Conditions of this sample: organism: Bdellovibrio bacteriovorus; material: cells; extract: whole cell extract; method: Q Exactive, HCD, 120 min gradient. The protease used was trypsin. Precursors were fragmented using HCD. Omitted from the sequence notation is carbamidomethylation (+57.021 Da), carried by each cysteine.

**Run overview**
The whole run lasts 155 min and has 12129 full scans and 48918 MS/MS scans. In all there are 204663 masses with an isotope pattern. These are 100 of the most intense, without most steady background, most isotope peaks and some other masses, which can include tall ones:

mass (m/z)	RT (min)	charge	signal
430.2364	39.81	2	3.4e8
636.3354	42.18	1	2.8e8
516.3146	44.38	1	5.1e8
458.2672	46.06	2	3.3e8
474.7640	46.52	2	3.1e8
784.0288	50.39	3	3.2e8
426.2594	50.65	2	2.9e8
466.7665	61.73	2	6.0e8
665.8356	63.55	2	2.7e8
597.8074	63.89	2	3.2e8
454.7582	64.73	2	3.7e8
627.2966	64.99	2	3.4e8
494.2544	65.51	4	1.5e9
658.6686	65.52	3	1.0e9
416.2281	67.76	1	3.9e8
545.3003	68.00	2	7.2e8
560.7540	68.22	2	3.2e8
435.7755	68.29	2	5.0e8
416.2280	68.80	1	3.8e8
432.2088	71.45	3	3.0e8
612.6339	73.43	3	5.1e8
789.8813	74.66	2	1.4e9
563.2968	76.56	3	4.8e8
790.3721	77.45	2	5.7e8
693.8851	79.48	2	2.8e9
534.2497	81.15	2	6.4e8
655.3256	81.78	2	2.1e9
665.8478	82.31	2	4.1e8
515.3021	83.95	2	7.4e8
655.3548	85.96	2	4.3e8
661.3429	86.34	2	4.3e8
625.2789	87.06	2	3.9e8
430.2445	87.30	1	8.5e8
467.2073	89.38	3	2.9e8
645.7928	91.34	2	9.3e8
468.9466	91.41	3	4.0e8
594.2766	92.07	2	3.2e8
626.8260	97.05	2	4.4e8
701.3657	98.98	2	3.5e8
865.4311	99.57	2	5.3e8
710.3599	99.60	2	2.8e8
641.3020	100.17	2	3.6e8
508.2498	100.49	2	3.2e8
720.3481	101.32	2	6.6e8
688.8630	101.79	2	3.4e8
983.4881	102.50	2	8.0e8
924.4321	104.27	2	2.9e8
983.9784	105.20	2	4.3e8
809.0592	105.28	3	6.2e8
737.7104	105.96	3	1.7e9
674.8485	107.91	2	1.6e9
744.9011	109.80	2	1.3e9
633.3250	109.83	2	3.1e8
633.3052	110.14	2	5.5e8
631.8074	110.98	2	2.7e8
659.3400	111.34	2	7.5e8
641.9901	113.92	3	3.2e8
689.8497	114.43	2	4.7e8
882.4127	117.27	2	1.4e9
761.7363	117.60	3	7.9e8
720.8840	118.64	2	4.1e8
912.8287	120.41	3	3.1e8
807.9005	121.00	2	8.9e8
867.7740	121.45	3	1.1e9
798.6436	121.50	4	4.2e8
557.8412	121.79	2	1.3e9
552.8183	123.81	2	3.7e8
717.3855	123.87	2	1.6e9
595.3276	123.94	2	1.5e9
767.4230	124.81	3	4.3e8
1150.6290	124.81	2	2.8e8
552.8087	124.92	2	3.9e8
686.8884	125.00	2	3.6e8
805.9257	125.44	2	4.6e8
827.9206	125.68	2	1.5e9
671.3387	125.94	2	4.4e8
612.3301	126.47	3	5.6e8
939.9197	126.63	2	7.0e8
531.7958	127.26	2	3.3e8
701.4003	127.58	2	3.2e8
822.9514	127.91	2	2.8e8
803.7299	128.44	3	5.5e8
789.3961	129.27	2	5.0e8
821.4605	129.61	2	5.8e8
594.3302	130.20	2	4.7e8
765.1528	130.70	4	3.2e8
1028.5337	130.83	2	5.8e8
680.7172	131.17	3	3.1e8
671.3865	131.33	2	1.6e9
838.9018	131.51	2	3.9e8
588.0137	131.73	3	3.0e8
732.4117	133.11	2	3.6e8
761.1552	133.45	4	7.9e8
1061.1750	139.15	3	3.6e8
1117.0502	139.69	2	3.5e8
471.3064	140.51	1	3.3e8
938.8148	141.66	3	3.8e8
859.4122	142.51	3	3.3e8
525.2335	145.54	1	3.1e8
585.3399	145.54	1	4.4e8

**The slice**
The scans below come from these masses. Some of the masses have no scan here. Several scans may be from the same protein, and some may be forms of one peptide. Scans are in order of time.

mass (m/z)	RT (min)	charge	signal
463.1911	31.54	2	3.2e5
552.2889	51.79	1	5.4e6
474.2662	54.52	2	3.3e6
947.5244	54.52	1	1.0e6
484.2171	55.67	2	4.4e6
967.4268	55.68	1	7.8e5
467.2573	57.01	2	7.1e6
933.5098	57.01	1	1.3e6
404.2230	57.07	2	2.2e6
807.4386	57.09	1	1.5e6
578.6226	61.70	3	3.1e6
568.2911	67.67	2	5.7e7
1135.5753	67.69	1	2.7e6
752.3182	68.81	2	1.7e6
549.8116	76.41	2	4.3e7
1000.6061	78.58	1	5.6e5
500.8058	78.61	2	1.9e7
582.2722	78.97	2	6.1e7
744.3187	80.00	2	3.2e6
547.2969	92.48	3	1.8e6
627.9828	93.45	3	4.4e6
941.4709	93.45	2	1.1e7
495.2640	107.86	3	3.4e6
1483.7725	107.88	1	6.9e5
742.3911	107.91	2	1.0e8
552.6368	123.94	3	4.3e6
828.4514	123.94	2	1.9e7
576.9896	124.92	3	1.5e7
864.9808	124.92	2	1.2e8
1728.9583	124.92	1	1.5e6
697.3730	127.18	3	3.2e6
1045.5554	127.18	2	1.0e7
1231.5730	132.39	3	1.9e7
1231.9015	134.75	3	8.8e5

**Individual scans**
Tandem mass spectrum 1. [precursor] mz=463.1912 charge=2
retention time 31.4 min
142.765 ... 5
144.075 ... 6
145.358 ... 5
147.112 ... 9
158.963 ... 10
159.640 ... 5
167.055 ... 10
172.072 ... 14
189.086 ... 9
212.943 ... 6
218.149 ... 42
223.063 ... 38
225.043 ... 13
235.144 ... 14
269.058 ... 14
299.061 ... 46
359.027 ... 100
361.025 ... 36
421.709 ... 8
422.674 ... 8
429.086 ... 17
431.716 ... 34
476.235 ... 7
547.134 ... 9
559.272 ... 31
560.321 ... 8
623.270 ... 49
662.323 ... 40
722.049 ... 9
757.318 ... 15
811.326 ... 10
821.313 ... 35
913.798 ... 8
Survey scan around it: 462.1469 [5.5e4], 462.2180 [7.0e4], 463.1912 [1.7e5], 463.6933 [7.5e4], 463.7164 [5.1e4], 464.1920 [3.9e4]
Matched peaks: {"y1": 147.112, "y2": 218.149, "y4": 476.235, "y5": 623.270, "y7": 811.326, "b2": 172.072, "y5-CH4SO": 559.272, "a2": 144.075}
Sequences that fit:
1. NGMM(+15.99)EEAK (confidence 98%)

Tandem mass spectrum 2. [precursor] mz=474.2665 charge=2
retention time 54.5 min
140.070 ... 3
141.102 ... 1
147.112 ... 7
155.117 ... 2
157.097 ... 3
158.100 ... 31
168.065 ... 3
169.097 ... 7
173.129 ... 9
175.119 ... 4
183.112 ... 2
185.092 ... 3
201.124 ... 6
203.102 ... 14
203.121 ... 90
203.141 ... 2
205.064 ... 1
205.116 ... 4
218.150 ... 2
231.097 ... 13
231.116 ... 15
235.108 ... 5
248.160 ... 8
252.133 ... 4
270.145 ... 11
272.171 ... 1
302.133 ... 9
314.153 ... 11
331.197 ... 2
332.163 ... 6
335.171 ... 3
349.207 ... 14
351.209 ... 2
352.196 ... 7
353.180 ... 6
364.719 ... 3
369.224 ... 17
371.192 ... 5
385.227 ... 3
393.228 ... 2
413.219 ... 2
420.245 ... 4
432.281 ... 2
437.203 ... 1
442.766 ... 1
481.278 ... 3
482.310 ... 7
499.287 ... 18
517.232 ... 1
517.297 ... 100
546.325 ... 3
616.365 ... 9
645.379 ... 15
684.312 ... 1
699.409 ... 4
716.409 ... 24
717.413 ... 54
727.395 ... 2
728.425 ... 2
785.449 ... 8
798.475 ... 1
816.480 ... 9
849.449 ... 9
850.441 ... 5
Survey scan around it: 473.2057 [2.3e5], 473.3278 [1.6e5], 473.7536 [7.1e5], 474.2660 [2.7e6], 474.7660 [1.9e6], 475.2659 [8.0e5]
Matched peaks: {"y1": 147.112, "y2": 248.160, "y3": 349.207, "y4": 420.245, "y5": 517.297, "y6": 616.365, "y7": 717.413, "y8": 816.480, "b2": 231.116, "b3": 332.163, "y3-H2O": 331.197, "y5-H2O": 499.287, "y7-H2O": 699.409, "y8-H2O": 798.475, "b3-H2O": 314.153, "b4-H2O": 413.219, "a2": 203.121, "int PA-CO": 141.102, "int PA": 169.097, "int VT-CO": 173.129, "int VT-H2O": 183.112, "int TT-H2O": 185.092, "int VT": 201.124, "int TT": 203.102, "int PAT-H2O": 252.133, "int PAT": 270.145, "int PATT": 371.192}
Sequences that fit:
1. MVTVPATTK (confidence 99%)
Probable co-eluting peptide: TEAYIPPR, charge 2, m/z 473.75; its peaks: y1 175.119, b2 231.097, y2 272.171, b3 302.133, y3 369.224, y4 482.310, y6 716.409

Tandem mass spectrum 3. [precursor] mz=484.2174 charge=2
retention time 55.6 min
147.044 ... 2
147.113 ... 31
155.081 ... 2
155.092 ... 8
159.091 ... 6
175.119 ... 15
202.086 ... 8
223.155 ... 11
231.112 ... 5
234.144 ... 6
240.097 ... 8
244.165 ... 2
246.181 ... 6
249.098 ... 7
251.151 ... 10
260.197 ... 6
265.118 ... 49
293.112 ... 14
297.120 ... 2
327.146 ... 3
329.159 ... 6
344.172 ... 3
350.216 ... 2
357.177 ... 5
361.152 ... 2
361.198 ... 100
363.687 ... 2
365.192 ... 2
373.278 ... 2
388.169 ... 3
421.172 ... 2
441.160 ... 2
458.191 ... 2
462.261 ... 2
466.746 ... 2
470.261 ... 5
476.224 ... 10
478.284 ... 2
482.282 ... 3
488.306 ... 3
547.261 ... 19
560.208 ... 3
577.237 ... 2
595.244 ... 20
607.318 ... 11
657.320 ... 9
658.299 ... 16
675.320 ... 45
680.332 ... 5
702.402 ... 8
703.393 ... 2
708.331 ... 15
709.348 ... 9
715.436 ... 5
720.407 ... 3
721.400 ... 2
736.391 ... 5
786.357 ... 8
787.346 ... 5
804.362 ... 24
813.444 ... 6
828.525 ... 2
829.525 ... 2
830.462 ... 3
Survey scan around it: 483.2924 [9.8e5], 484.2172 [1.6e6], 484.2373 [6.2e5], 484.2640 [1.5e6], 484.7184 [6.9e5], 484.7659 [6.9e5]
Matched peaks: {"y1": 175.119, "y2": 361.198, "y3": 476.224, "y4": 547.261, "y5": 675.320, "y6": 804.362, "b2": 293.112, "b3": 421.172, "y2-NH3": 344.172, "y5-NH3": 658.299, "y5-H2O^2": 329.159, "y6-H2O": 786.357, "a2": 265.118, "imm. W": 159.091}
Sequences that fit:
1. YEQADWR (confidence 99%)
Probable co-eluting peptide: HQVDDLLK, charge 2, m/z 484.26; its peaks: y1 147.113, y2 260.197, b3 365.192, y3 373.278, y4 488.306, b5 595.244, y6 702.402, b6 708.331, y7 830.462

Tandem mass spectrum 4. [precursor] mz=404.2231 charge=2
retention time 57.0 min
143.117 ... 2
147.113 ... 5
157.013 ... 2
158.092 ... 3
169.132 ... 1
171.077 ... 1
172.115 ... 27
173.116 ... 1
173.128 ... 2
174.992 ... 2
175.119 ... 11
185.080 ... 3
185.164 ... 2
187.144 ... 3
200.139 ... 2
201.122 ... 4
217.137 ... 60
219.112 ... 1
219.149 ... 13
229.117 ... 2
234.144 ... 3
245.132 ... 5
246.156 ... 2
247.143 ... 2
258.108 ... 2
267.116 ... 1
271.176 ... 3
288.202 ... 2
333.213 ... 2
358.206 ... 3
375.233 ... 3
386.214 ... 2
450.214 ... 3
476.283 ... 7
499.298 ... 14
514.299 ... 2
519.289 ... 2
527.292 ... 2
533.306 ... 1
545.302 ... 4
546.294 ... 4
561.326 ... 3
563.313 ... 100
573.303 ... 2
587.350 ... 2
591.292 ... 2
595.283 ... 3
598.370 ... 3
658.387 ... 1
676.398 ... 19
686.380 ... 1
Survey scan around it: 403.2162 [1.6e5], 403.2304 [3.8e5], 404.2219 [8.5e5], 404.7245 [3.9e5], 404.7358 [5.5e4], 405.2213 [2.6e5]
Matched peaks: {"y1": 175.119, "y2": 288.202, "y3": 375.233, "y4": 476.283, "y5": 563.313, "y6": 676.398, "b2": 245.132, "y1-NH3": 158.092, "y2-NH3": 271.176, "y3-NH3": 358.206, "y5-H2O": 545.302, "y6-H2O": 658.387, "a2": 217.137, "int IS-CO": 173.128, "int IS": 201.122}
Sequences that fit:
1. MISTSLR (confidence 99%)

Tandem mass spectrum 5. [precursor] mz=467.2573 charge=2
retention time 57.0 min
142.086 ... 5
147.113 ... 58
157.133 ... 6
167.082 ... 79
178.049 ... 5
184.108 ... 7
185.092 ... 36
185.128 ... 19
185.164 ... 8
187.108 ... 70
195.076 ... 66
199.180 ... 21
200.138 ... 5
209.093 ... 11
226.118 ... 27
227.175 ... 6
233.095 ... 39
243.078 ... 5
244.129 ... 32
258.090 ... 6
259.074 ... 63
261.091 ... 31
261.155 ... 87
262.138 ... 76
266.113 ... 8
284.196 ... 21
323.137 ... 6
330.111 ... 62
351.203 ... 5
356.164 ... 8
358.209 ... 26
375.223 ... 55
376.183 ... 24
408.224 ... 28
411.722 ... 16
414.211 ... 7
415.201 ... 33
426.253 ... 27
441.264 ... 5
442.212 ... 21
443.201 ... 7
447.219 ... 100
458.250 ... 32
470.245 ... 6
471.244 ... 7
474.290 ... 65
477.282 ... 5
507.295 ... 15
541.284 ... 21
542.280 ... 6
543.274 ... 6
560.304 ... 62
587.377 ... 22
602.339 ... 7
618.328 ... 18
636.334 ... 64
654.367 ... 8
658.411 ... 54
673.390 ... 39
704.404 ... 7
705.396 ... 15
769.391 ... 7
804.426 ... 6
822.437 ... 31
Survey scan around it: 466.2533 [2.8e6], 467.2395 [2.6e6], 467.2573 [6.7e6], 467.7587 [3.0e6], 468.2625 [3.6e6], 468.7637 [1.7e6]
Matched peaks: {"y1": 147.113, "y2": 262.138, "y3": 375.223, "y4": 474.290, "y5": 587.377, "y6": 658.411, "y2-H2O": 244.129, "b2-H2O": 258.090, "b2-NH3": 259.074, "b3-NH3": 330.111, "b4-H2O": 442.212, "b5-H2O": 541.284, "b6-H2O": 654.367, "b7-H2O": 769.391, "precursor-H2O^2": 458.250, "int AIV": 284.196}
Sequences that fit:
1. QM(+15.99)AIVLDK (confidence 99%)

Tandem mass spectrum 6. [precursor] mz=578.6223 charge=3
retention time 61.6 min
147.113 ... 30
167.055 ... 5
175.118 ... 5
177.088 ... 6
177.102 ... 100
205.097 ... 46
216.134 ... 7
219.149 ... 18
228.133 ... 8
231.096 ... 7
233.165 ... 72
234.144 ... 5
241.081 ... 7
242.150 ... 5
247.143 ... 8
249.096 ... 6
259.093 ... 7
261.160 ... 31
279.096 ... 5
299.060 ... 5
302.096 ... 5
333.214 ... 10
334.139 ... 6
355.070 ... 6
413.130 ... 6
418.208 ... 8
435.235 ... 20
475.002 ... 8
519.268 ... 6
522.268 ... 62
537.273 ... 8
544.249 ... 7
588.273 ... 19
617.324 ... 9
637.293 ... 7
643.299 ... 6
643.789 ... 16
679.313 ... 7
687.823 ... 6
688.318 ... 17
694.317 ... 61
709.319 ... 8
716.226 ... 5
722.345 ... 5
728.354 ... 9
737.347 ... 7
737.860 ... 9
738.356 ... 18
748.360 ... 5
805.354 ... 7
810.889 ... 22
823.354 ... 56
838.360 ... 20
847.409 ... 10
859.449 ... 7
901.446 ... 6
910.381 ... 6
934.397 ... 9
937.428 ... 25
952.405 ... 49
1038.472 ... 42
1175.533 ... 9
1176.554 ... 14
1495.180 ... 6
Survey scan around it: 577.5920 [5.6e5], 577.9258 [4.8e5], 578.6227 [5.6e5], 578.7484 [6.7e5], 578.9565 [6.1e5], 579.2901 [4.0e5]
Matched peaks: {"y1": 147.113, "y3": 333.214, "y6": 709.319, "y7": 838.360, "y8": 937.428, "y9": 1038.472, "y10": 1175.533, "y10^2": 588.273, "y12^2": 687.823, "y13^2": 737.347, "y14^2": 810.889, "b2": 261.160, "y11-H2O^2": 643.299, "y11-NH3^2": 643.789, "y12-NH3^2": 679.313, "y13-H2O^2": 728.354, "a2": 233.165}
Sequences that fit:
1. IFVAQHTVETCDSVK (confidence 99%)

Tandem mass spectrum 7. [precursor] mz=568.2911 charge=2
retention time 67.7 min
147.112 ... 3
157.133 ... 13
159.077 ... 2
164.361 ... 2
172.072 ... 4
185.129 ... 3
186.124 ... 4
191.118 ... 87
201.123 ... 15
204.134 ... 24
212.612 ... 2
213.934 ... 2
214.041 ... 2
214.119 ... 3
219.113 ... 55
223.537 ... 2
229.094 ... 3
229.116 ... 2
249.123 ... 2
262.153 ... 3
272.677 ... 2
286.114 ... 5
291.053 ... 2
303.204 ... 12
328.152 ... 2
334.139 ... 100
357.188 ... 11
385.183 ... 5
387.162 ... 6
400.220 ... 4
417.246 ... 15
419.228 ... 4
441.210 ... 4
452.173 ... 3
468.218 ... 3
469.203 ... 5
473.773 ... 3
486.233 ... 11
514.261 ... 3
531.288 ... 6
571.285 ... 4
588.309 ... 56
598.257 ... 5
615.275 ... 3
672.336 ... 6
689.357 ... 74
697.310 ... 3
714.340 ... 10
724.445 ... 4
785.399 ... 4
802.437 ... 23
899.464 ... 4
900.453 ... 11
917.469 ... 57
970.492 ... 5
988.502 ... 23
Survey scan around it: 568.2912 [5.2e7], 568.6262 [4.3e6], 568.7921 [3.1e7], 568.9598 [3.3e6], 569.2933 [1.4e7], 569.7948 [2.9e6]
Matched peaks: {"y1": 147.112, "y2": 204.134, "y3": 303.204, "y4": 417.246, "y5": 531.288, "y6": 588.309, "y7": 689.357, "y8": 802.437, "y9": 917.469, "y10": 988.502, "b2": 219.113, "b3": 334.139, "y2-H2O": 186.124, "y4-NH3": 400.220, "y5-NH3": 514.261, "y6-NH3": 571.285, "y7-NH3": 672.336, "y9-H2O": 899.464, "y10-H2O": 970.492, "a2": 191.118, "int TG": 159.077, "int GN": 172.072, "int DL-CO": 201.123, "int NV": 214.119, "int NN": 229.094, "int DL": 229.116, "int GNN": 286.114, "int GNNV": 385.183, "int TGNN": 387.162}
Sequences that fit:
1. FADLTGNNVGK (confidence 99%)

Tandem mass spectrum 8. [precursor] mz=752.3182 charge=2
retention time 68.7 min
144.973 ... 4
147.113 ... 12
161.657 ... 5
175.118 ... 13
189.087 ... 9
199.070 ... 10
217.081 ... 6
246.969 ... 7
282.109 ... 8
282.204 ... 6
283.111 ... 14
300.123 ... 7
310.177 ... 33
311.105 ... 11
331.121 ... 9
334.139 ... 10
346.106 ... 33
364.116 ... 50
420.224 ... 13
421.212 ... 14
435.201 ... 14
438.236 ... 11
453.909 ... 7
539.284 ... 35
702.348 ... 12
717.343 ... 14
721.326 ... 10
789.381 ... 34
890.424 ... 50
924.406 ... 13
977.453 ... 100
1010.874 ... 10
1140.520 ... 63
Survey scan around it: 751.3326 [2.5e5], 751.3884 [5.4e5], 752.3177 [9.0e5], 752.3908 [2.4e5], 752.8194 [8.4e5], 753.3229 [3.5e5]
Matched peaks: {"y1": 147.113, "y2": 310.177, "y3": 438.236, "y4": 539.284, "y5": 702.348, "y6": 789.381, "y7": 890.424, "y8": 977.453, "y9": 1140.520, "b2": 217.081, "b3": 364.116, "y3-H2O": 420.224, "y3-NH3": 421.212, "b2-H2O": 199.070, "b3-H2O": 346.106, "a2": 189.087, "int M(+15.99)Y-CO": 283.111, "int M(+15.99)Y": 311.105}
Sequences that fit:
1. DTM(+15.99)YSTSYTQYK (confidence 99%)

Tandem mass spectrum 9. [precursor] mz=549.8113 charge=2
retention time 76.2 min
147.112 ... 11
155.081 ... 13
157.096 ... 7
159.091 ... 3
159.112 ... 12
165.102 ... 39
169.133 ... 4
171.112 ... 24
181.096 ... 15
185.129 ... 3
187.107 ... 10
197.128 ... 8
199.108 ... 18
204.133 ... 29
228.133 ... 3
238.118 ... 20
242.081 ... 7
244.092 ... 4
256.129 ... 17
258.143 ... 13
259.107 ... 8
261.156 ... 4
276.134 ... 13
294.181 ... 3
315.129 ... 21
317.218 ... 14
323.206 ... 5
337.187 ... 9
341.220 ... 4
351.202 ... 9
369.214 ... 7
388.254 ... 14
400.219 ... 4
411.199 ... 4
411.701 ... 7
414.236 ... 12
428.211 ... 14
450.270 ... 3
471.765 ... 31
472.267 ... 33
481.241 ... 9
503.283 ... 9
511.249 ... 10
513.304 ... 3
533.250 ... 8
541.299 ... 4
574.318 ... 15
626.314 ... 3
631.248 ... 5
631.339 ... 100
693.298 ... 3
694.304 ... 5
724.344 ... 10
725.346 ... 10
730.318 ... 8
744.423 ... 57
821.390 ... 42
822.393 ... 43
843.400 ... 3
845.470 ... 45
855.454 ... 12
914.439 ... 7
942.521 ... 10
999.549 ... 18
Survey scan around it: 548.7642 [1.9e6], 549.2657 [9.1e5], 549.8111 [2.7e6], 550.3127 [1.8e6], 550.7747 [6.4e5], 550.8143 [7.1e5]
Matched peaks: {"y1": 147.112, "y2": 204.133, "y3": 317.218, "y4": 388.254, "y5": 503.283, "y6": 574.318, "y7": 631.339, "y8": 744.423, "y9": 845.470, "y10": 942.521, "y10^2": 471.765, "y11": 999.549, "b2": 157.096, "y2-NH3": 187.107, "y9-H2O^2": 414.236, "b4-H2O": 337.187, "b5-H2O": 450.270, "precursor-NH3^2": 541.299, "int GP": 155.081, "int LG": 171.112, "int PT-H2O": 181.096, "int AI": 185.129, "int PT": 199.108, "int GPT-H2O": 238.118, "int GAD": 244.092, "int GPT": 256.129, "int GADA": 315.129, "int GPTL": 369.214, "y10^2+i": 472.267}
Sequences that fit:
1. VGPTLGADAIGK (confidence 99%)

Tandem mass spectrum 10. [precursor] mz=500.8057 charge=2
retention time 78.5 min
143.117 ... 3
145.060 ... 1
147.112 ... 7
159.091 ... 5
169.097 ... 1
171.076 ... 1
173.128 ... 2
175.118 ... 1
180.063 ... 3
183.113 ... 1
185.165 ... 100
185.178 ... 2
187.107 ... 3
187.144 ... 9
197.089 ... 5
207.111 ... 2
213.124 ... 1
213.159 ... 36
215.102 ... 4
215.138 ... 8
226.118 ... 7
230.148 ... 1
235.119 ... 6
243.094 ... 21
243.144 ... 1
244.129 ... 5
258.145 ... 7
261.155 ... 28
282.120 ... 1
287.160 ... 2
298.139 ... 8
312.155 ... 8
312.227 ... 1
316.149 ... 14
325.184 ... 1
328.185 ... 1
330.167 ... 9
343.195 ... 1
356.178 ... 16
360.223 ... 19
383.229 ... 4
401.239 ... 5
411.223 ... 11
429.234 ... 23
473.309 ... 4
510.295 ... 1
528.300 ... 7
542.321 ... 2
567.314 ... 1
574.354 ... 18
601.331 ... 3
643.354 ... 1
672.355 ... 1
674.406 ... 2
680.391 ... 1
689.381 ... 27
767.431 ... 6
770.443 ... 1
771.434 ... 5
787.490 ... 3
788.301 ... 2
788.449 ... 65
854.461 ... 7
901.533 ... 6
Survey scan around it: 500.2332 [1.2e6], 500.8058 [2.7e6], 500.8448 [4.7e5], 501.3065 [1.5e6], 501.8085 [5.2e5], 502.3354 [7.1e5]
Matched peaks: {"y1": 147.112, "y2": 261.155, "y3": 360.223, "y4": 473.309, "y5": 574.354, "y6": 689.381, "y7": 788.449, "y8": 901.533, "b2": 213.159, "b3": 312.227, "b5": 528.300, "y2-H2O": 243.144, "y2-NH3": 244.129, "y3-NH3": 343.195, "y6-NH3": 672.355, "y7-H2O": 770.443, "b5-H2O": 510.295, "a2": 185.165, "int VD-CO": 187.107, "int TL-CO": 187.144, "int VD": 215.102, "int TL": 215.138, "int VDT-H2O": 298.139, "int DTL-H2O": 312.155, "int VDT": 316.149, "int IVD": 328.185, "int DTL": 330.167, "int IVDT": 429.234}
Sequences that fit:
1. VIVDTLVNK (confidence 99%)

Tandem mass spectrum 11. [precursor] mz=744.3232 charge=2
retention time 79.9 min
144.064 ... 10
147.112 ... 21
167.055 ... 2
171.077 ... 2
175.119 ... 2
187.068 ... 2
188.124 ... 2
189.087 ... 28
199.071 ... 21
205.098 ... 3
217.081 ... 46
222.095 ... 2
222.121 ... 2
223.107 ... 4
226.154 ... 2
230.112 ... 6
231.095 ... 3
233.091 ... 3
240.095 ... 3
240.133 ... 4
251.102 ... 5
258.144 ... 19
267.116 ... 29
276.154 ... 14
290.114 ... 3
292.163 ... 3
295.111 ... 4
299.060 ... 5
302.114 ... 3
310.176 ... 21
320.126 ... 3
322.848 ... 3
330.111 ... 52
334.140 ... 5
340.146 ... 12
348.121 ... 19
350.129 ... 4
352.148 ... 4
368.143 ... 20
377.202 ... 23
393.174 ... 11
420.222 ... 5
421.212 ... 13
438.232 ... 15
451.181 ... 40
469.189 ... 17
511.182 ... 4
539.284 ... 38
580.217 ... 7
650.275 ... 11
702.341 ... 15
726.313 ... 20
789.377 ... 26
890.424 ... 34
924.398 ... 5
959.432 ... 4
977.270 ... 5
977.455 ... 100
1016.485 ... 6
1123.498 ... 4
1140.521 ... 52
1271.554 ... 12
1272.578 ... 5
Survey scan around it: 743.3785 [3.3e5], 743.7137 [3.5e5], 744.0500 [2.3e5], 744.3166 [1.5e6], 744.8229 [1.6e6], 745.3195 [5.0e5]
Compared with scan 8, this peptide measures about 15.99 Da lighter. Recurring here: scan 8's y2, y3, y4, y5, y6, y7, y8 and y9. Shifted by that mass: scan 8's b3 to 348.121.
Matched peaks: {"y1": 147.112, "y2": 310.176, "y3": 438.232, "y4": 539.284, "y5": 702.341, "y6": 789.377, "y7": 890.424, "y8": 977.455, "y9": 1140.521, "y10": 1271.554, "b2": 217.081, "b3": 348.121, "b4": 511.182, "y2-H2O": 292.163, "y3-H2O": 420.222, "y3-NH3": 421.212, "y8-H2O": 959.432, "y9-NH3": 1123.498, "b2-H2O": 199.071, "b3-H2O": 330.111, "a2": 189.087, "a3": 320.126, "int YS-CO": 223.107, "int TQ": 230.112, "int YS-H2O": 233.091, "int YS": 251.102, "int MY-CO": 267.116, "int MY": 295.111, "int YST-H2O": 334.140, "int YST": 352.148, "int YTQ": 393.174}
Sequences that fit:
1. DTMYSTSYTQYK (confidence 99%)

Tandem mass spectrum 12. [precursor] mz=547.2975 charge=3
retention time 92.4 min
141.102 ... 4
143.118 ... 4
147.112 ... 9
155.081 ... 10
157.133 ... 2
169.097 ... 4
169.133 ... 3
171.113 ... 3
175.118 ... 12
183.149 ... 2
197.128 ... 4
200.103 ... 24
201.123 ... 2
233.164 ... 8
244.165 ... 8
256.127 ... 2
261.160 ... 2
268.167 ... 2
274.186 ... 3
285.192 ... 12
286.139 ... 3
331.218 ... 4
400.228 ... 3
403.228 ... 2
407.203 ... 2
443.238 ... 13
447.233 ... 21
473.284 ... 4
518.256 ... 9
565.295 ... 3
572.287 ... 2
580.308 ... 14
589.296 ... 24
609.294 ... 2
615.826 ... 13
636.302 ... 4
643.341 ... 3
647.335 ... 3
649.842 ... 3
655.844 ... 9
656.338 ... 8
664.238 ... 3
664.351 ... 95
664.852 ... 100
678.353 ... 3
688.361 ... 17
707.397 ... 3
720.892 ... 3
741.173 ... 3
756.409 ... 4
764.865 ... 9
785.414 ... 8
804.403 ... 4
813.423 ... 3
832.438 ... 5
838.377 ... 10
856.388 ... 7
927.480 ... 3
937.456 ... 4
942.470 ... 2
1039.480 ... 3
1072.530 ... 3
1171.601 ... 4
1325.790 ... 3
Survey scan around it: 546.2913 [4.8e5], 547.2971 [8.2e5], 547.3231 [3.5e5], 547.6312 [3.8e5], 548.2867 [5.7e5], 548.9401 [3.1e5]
Matched peaks: {"y1": 175.118, "y2": 331.218, "y9^2": 580.308, "y10^2": 615.826, "y11^2": 664.351, "y12^2": 720.892, "y13^2": 756.409, "b3": 200.103, "y3-NH3": 443.238, "y6-NH3": 813.423, "y7-NH3": 942.470, "y11-NH3^2": 655.844, "int PAS": 256.127, "y11^2+i": 664.852}
Sequences that fit:
1. AGALPASLEQLEERR (confidence 99%)

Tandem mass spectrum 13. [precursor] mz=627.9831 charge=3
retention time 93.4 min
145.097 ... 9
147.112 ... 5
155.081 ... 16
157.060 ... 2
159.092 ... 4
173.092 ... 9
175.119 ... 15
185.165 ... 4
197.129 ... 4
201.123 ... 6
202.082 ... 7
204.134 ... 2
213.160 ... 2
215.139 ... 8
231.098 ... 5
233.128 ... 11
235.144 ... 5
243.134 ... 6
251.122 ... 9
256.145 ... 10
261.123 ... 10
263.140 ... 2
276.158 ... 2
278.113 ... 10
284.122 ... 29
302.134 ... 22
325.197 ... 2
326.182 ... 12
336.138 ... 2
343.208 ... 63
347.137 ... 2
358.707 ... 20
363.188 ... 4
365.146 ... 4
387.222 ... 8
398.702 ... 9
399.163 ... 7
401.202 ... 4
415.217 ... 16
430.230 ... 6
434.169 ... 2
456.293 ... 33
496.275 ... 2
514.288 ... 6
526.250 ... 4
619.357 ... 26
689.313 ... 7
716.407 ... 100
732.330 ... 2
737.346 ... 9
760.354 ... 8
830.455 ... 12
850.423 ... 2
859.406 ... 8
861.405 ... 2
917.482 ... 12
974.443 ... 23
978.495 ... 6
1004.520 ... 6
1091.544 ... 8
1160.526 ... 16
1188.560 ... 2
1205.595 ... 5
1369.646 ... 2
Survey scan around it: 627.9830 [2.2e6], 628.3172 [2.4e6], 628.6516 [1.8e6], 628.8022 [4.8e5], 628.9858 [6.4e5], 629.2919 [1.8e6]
Matched peaks: {"y1": 175.119, "y3": 343.208, "y4": 456.293, "y5": 619.357, "y6": 716.407, "y6^2": 358.707, "y7": 830.455, "y8": 917.482, "y9": 1004.520, "y10": 1091.544, "y11": 1205.595, "b2": 173.092, "b3": 302.134, "b4": 415.217, "b5": 514.288, "y3-H2O": 325.197, "y3-NH3": 326.182, "y11-NH3": 1188.560, "b2-H2O": 155.081, "b3-H2O": 284.122, "b5-H2O": 496.275, "b8-NH3": 861.405, "a2": 145.097, "a4": 387.222, "int IV-CO": 185.165, "int NS": 202.082, "int IV": 213.160, "int EI-CO": 215.139, "int TE": 231.098, "int PY-CO": 233.128, "int VY-CO": 235.144, "int EI": 243.134, "int PY": 261.123, "int VY": 263.140, "int YN": 278.113, "int YNS-H2O": 347.137, "int YNS": 365.146}
Sequences that fit:
1. ATEIVYNSSSNPYIPAR (confidence 99%)

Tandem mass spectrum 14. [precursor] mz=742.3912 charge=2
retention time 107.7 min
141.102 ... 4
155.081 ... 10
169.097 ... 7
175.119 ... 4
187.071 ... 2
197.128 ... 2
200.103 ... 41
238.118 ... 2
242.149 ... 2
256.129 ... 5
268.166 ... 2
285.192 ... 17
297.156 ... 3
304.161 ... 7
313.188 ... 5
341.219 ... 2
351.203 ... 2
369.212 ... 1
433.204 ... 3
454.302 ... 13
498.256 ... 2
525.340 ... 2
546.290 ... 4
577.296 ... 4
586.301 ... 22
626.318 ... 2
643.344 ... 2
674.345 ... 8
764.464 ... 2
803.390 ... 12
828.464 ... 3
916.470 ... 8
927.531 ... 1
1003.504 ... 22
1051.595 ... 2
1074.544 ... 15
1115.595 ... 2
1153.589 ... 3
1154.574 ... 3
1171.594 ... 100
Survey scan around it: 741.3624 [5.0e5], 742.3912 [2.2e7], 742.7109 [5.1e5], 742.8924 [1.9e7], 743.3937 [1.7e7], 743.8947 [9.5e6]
Compared with scan 12, this peptide measures about 156.10 Da lighter. The peaks in common include scan 12's b3 and y1. Moved by the same mass, divided by the ion's charge: scan 12's y11^2 to 586.301 (y10^2 here).
Matched peaks: {"y1": 175.119, "y2": 304.161, "y3": 433.204, "y4": 546.290, "y5": 674.345, "y6": 803.390, "y7": 916.470, "y8": 1003.504, "y9": 1074.544, "y10": 1171.594, "y10^2": 586.301, "b3": 200.103, "b4": 313.188, "y10-H2O": 1153.589, "y10-NH3": 1154.574, "y10-H2O^2": 577.296, "a4": 285.192, "int PA-CO": 141.102, "int PA": 169.097, "int PAS-H2O": 238.118, "int QL": 242.149, "int PAS": 256.129, "int LPAS": 369.212, "int PASLE": 498.256, "int PASLEQ": 626.318}
Sequences that fit:
1. AGALPASLEQLEER (confidence 99%)

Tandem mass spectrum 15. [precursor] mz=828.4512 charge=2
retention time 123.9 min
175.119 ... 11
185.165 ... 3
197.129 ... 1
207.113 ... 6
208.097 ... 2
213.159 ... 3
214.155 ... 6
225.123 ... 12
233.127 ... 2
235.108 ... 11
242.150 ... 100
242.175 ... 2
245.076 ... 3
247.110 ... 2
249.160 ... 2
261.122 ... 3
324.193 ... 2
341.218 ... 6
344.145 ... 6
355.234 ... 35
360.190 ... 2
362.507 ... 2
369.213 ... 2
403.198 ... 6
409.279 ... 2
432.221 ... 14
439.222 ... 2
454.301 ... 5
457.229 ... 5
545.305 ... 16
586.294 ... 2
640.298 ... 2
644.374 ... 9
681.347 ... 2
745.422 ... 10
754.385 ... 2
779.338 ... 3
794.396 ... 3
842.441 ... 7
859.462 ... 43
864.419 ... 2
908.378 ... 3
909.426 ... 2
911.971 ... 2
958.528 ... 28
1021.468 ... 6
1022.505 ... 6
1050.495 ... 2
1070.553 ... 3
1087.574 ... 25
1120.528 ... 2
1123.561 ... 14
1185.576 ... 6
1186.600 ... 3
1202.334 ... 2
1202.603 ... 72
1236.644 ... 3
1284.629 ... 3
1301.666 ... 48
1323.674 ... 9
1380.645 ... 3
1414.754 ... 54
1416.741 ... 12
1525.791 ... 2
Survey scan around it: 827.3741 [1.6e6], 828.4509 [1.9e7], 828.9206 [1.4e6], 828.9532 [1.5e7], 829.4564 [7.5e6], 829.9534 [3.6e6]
Matched peaks: {"y1": 175.119, "y3": 432.221, "y4": 545.305, "y5": 644.374, "y6": 745.422, "y7": 859.462, "y8": 958.528, "y9": 1087.574, "y10": 1202.603, "y11": 1301.666, "y12": 1414.754, "b2": 242.150, "b3": 355.234, "b4": 454.301, "y7-NH3": 842.441, "y9-NH3": 1070.553, "y10-NH3": 1185.576, "y11-NH3": 1284.629, "y13-NH3": 1525.791, "b2-NH3": 225.123, "b6-NH3": 681.347, "a2": 214.155, "int LV-CO": 185.165, "int LV": 213.159, "int DE": 245.076, "int QLV": 341.218, "int VDE": 344.145, "int LVDE": 457.229}
Sequences that fit:
1. IQLVDEVNTVIQER (confidence 99%)
Probable co-eluting peptide: AYVSITLDNCFVVR, charge 2, m/z 828.93; its peaks: b2 235.108, y6 794.396, y7 909.426, y8 1022.505, y9 1123.561, y10 1236.644, y11 1323.674

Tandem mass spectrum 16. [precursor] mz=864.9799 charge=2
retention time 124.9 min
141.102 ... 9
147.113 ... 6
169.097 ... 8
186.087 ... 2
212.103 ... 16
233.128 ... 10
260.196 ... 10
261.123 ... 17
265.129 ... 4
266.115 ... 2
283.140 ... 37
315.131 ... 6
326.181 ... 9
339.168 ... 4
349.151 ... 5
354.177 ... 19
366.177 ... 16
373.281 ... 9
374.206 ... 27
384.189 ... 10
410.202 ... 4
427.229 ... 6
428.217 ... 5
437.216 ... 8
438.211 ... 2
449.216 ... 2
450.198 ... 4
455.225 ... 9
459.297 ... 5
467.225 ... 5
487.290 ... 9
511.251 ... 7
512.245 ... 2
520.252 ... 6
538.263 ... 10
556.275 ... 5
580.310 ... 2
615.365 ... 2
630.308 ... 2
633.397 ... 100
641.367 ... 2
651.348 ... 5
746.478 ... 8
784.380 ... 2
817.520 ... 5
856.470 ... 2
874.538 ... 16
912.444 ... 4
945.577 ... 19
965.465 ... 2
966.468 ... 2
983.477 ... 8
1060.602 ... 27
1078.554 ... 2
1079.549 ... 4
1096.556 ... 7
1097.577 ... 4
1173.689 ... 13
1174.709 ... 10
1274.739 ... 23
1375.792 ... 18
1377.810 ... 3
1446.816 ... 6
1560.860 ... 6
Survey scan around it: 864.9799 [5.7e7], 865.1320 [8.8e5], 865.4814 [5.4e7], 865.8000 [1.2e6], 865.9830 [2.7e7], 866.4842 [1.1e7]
Matched peaks: {"y1": 147.113, "y2": 260.196, "y3": 373.281, "y5": 633.397, "y6": 746.478, "y7": 817.520, "y8": 874.538, "y9": 945.577, "y10": 1060.602, "y11": 1173.689, "y12": 1274.739, "y13": 1375.792, "y14": 1446.816, "y15": 1560.860, "b2": 169.097, "b3": 283.140, "b4": 354.177, "b5": 455.225, "b6": 556.275, "b8": 784.380, "b10": 912.444, "b11": 983.477, "b12": 1096.556, "b3-H2O": 265.129, "b3-NH3": 266.115, "b5-H2O": 437.216, "b6-H2O": 538.263, "b7-H2O": 651.348, "b11-H2O": 965.465, "b12-H2O": 1078.554, "b12-NH3": 1079.549, "a2": 141.102, "a4": 326.181, "a5": 427.229, "precursor-NH3^2": 856.470, "int NA": 186.087, "int PN": 212.103, "int PY-CO": 233.128, "int PY": 261.123, "int DAGA": 315.131, "int IPY": 374.206, "int PNAT": 384.189, "int IPYL": 487.290, "b11-H2O+i": 966.468}
Sequences that fit:
1. APNATTIDAGAIPYLLK (confidence 99%)

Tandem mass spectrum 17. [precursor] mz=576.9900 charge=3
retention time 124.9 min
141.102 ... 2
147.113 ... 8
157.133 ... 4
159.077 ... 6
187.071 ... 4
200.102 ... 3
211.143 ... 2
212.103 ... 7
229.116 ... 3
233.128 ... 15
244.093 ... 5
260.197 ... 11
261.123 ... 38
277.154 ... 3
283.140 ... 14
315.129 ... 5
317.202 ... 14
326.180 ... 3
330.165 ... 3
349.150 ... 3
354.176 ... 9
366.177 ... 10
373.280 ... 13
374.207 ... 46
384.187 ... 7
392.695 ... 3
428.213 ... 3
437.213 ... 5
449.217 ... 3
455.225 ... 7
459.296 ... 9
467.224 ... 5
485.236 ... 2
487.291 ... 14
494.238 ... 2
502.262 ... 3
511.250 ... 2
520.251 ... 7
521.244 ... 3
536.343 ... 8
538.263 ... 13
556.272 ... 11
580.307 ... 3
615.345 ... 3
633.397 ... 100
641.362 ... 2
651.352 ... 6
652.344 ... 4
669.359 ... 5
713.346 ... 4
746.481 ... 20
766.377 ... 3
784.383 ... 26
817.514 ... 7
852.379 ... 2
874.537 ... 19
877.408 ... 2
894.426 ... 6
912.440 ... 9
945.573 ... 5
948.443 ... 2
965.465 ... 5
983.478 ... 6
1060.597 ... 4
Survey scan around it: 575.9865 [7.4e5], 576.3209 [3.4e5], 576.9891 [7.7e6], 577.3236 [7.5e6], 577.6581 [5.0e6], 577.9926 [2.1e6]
The same neutral mass as scan 16, at another charge and at about the same time. The peaks in common include that scan's y2, y3, y5, y6, y7, y8, y9 and y10.
Matched peaks: {"y1": 147.113, "y2": 260.197, "y3": 373.280, "y4": 536.343, "y5": 633.397, "y5^2": 317.202, "y6": 746.481, "y7": 817.514, "y8": 874.537, "y9": 945.573, "y10": 1060.597, "b3": 283.140, "b4": 354.176, "b5": 455.225, "b6": 556.272, "b7": 669.359, "b8": 784.383, "b10": 912.440, "b11": 983.478, "b5-H2O": 437.213, "b6-H2O": 538.263, "b7-H2O": 651.352, "b8-H2O": 766.377, "b10-H2O": 894.426, "b11-H2O": 965.465, "a2": 141.102, "a4": 326.180, "a7": 641.362, "int DA-CO": 159.077, "int DA": 187.071, "int AGA": 200.102, "int IP": 211.143, "int PN": 212.103, "int ID": 229.116, "int PY-CO": 233.128, "int DAG": 244.093, "int PY": 261.123, "int YL": 277.154, "int DAGA": 315.129, "int TID": 330.165, "int IPY": 374.207, "int PNAT": 384.187, "int PNATT": 485.236, "int IPYL": 487.291}
Sequences that fit:
1. APNATTIDAGAIPYLLK (confidence 98%)

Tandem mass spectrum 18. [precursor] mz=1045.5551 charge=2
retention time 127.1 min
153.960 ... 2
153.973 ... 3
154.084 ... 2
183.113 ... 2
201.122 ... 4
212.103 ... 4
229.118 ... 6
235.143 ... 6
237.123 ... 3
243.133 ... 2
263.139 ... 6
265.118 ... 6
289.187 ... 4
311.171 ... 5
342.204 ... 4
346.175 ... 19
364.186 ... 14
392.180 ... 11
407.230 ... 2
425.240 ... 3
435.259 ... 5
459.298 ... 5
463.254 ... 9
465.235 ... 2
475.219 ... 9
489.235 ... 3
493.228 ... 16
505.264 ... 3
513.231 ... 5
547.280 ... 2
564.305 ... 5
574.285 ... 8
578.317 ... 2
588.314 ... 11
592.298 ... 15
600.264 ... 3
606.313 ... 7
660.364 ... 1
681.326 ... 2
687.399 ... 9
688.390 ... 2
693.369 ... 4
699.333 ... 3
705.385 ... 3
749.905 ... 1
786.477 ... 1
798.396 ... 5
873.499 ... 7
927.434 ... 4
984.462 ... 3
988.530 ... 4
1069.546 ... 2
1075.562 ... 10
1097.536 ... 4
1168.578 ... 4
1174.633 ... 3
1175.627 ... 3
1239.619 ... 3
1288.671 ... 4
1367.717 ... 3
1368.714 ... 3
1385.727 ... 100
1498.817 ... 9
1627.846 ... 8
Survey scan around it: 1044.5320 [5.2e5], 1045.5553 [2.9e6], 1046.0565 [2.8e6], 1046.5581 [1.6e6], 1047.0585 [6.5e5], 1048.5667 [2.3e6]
Matched peaks: {"y3": 289.187, "y5": 459.298, "y7": 687.399, "y8": 786.477, "y9": 873.499, "y10": 988.530, "y11": 1075.562, "y12": 1174.633, "y13": 1288.671, "y14": 1385.727, "y14^2": 693.369, "y15": 1498.817, "y15^2": 749.905, "y16": 1627.846, "b2": 201.122, "b3": 364.186, "b4": 463.254, "b5": 592.298, "b6": 705.385, "y14-H2O": 1367.717, "y14-NH3": 1368.714, "b2-H2O": 183.113, "b3-H2O": 346.175, "b5-H2O": 574.285, "a4": 435.259, "a5": 564.305, "int PN": 212.103, "int VE": 229.118, "int YV-CO": 235.143, "int TY-CO": 237.123, "int EI": 243.133, "int YV": 263.139, "int TY": 265.118, "int PNV": 311.171, "int VEI": 342.204, "int YVE": 392.180, "int TYVE": 493.228, "int YVEI": 505.264, "int PNVSD": 513.231, "int PNVSDS": 600.264, "y12+i": 1175.627}
Sequences that fit:
1. VTYVEIPNVSDSVVEGLAAK (confidence 99%)

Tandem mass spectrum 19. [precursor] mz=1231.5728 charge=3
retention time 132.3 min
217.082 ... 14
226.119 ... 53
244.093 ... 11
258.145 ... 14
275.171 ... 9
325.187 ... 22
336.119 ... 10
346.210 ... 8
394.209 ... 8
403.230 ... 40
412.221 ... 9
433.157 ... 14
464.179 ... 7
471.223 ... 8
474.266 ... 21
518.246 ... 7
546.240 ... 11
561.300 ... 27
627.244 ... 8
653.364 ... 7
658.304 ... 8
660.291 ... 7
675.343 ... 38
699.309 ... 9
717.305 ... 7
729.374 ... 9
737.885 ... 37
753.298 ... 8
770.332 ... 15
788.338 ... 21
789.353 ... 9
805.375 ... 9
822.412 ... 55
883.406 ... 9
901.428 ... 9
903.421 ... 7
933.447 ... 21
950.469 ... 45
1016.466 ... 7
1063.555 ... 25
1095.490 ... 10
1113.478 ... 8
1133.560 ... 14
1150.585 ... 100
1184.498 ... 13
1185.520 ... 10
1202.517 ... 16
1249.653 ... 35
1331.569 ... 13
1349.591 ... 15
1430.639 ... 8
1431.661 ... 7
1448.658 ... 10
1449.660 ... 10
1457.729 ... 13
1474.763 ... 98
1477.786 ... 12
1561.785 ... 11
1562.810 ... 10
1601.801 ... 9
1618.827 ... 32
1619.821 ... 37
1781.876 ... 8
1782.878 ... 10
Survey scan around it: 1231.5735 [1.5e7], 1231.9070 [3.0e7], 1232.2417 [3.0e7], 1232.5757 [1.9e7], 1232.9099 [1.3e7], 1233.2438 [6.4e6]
Matched peaks: {"y2": 275.171, "y3": 346.210, "y4": 403.230, "y5": 474.266, "y6": 561.300, "y7": 675.343, "y8": 822.412, "y9": 950.469, "y10": 1063.555, "y11": 1150.585, "y12": 1249.653, "y14": 1474.763, "y14^2": 737.885, "y15": 1561.785, "y16": 1618.827, "y17": 1781.876, "b2": 217.082, "b4": 433.157, "b5": 546.240, "b7": 660.291, "b8": 717.305, "b9": 788.338, "b10": 901.428, "b13": 1202.517, "b14": 1349.591, "b15": 1448.658, "y2-NH3": 258.145, "y8-NH3": 805.375, "y9-NH3": 933.447, "y11-NH3": 1133.560, "y14-NH3": 1457.729, "y14-NH3^2": 729.374, "y16-NH3": 1601.801, "b9-H2O": 770.332, "b10-H2O": 883.406, "b12-H2O": 1113.478, "b13-H2O": 1184.498, "b14-H2O": 1331.569, "b15-H2O": 1430.639, "a5": 518.246, "int PQ": 226.119, "int DQ": 244.093, "int PQV": 325.187, "int GYD": 336.119, "int SPQV": 412.221, "int GYDQ": 464.179, "int PQVSLQ": 653.364, "b15+i": 1449.660, "y16+i": 1619.821, "y17+i": 1782.878}
Sequences that fit:
1. TDTDLGGGALDDAFVGYDQYGSPQVSLQFNSAGAQK (confidence 99%)

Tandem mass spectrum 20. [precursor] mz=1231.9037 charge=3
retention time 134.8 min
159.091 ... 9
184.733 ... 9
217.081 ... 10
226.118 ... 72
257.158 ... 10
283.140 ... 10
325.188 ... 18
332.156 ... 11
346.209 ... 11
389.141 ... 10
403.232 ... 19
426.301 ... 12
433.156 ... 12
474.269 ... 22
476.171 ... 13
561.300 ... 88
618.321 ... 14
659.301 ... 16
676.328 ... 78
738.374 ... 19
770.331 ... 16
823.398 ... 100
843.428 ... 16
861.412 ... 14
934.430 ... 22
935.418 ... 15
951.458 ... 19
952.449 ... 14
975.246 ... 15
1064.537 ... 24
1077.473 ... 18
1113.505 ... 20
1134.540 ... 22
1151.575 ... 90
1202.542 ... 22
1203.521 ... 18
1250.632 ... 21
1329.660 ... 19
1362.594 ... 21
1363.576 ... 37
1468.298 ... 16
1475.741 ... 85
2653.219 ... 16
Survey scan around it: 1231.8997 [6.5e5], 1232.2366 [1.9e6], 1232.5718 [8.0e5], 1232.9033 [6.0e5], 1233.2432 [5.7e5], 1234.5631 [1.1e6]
Relative to scan 19, the neutral mass is about 0.99 Da heavier. The peaks in common include that scan's b2, b4, y3, y4, y5 and y6. Shifted by that mass: that scan's y7 to 676.328, y8 to 823.398, y9 to 951.458, y10 to 1064.537, y11 to 1151.575.
Matched peaks: {"y3": 346.209, "y4": 403.232, "y5": 474.269, "y6": 561.300, "y7": 676.328, "y8": 823.398, "y9": 951.458, "y10": 1064.537, "y11": 1151.575, "y12": 1250.632, "y14": 1475.741, "y14^2": 738.374, "b2": 217.081, "b4": 433.156, "y7-NH3": 659.301, "y9-NH3": 934.430, "y11-NH3": 1134.540, "b9-H2O": 770.331, "int PQ": 226.118, "int PQV": 325.188}
Sequences that fit:
1. TDTDLGGGALDDAFVGYDQYGSPQVSLQFN(+0.98)SAGAQK (confidence 90%)

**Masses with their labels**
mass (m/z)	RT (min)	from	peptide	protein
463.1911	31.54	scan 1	NGMM(+15.99)EEAK	secD
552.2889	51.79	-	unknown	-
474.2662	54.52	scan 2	MVTVPATTK	Uncharacterized protein (Q6MLV0)
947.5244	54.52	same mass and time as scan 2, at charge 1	MVTVPATTK	Uncharacterized protein (Q6MLV0)
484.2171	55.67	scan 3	YEQADWR	Uncharacterized protein (Q6MLV0)
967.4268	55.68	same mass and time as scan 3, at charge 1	YEQADWR	Uncharacterized protein (Q6MLV0)
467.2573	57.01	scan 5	QM(+15.99)AIVLDK	secD
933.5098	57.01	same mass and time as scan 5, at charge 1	QM(+15.99)AIVLDK	secD
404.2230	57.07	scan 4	MISTSLR	secD
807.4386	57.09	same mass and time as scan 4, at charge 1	MISTSLR	secD
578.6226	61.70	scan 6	IFVAQHTVETCDSVK	Uncharacterized protein (Q6MLV0)
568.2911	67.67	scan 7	FADLTGNNVGK	secD
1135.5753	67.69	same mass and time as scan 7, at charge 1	FADLTGNNVGK	secD
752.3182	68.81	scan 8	DTM(+15.99)YSTSYTQYK	Uncharacterized protein (Q6MLV0)
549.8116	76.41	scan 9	VGPTLGADAIGK	secD
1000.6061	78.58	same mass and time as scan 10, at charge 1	VIVDTLVNK	secD
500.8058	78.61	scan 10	VIVDTLVNK	secD
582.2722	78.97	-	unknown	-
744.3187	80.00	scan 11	DTMYSTSYTQYK	Uncharacterized protein (Q6MLV0)
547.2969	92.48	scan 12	AGALPASLEQLEERR	secD
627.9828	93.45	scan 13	ATEIVYNSSSNPYIPAR	Uncharacterized protein (Q6MLV0)
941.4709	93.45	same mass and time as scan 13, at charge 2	ATEIVYNSSSNPYIPAR	Uncharacterized protein (Q6MLV0)
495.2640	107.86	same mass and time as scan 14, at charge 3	AGALPASLEQLEER	secD
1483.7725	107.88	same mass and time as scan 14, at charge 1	AGALPASLEQLEER	secD
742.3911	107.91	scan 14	AGALPASLEQLEER	secD
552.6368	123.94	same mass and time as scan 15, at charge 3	IQLVDEVNTVIQER	Uncharacterized protein (Q6MQG8)
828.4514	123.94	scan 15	IQLVDEVNTVIQER	Uncharacterized protein (Q6MQG8)
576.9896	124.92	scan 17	APNATTIDAGAIPYLLK	secD
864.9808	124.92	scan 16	APNATTIDAGAIPYLLK	secD
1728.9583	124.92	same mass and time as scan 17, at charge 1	APNATTIDAGAIPYLLK	secD
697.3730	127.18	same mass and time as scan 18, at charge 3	VTYVEIPNVSDSVVEGLAAK	Uncharacterized protein (Q6MQG8)
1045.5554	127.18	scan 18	VTYVEIPNVSDSVVEGLAAK	Uncharacterized protein (Q6MQG8)
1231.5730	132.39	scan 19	TDTDLGGGALDDAFVGYDQYGSPQVSLQFNSAGAQK	secD
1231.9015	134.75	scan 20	TDTDLGGGALDDAFVGYDQYGSPQVSLQFN(+0.98)SAGAQK	secD

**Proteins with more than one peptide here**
- Scans 1, 4, 5, 7, 9, 10, 12, 14, 16, 17, 19 and 20: 10 peptides of Protein translocase subunit SecD (secD, Q6MKZ2). These scans cover residues 262-333, 361-402 and 548-556 of its 564 residues.
- Scans 2, 3, 6, 8, 11 and 13: 5 peptides of Uncharacterized protein (Bd1904, Q6MLV0). These scans cover residues 41-57, 76-90, 108-116 and 147-165 of its 181 residues.
- Scans 15 and 18: 2 peptides of Uncharacterized protein (Bd0500, Q6MQG8). These scans cover residues 56-75 and 93-106 of its 195 residues.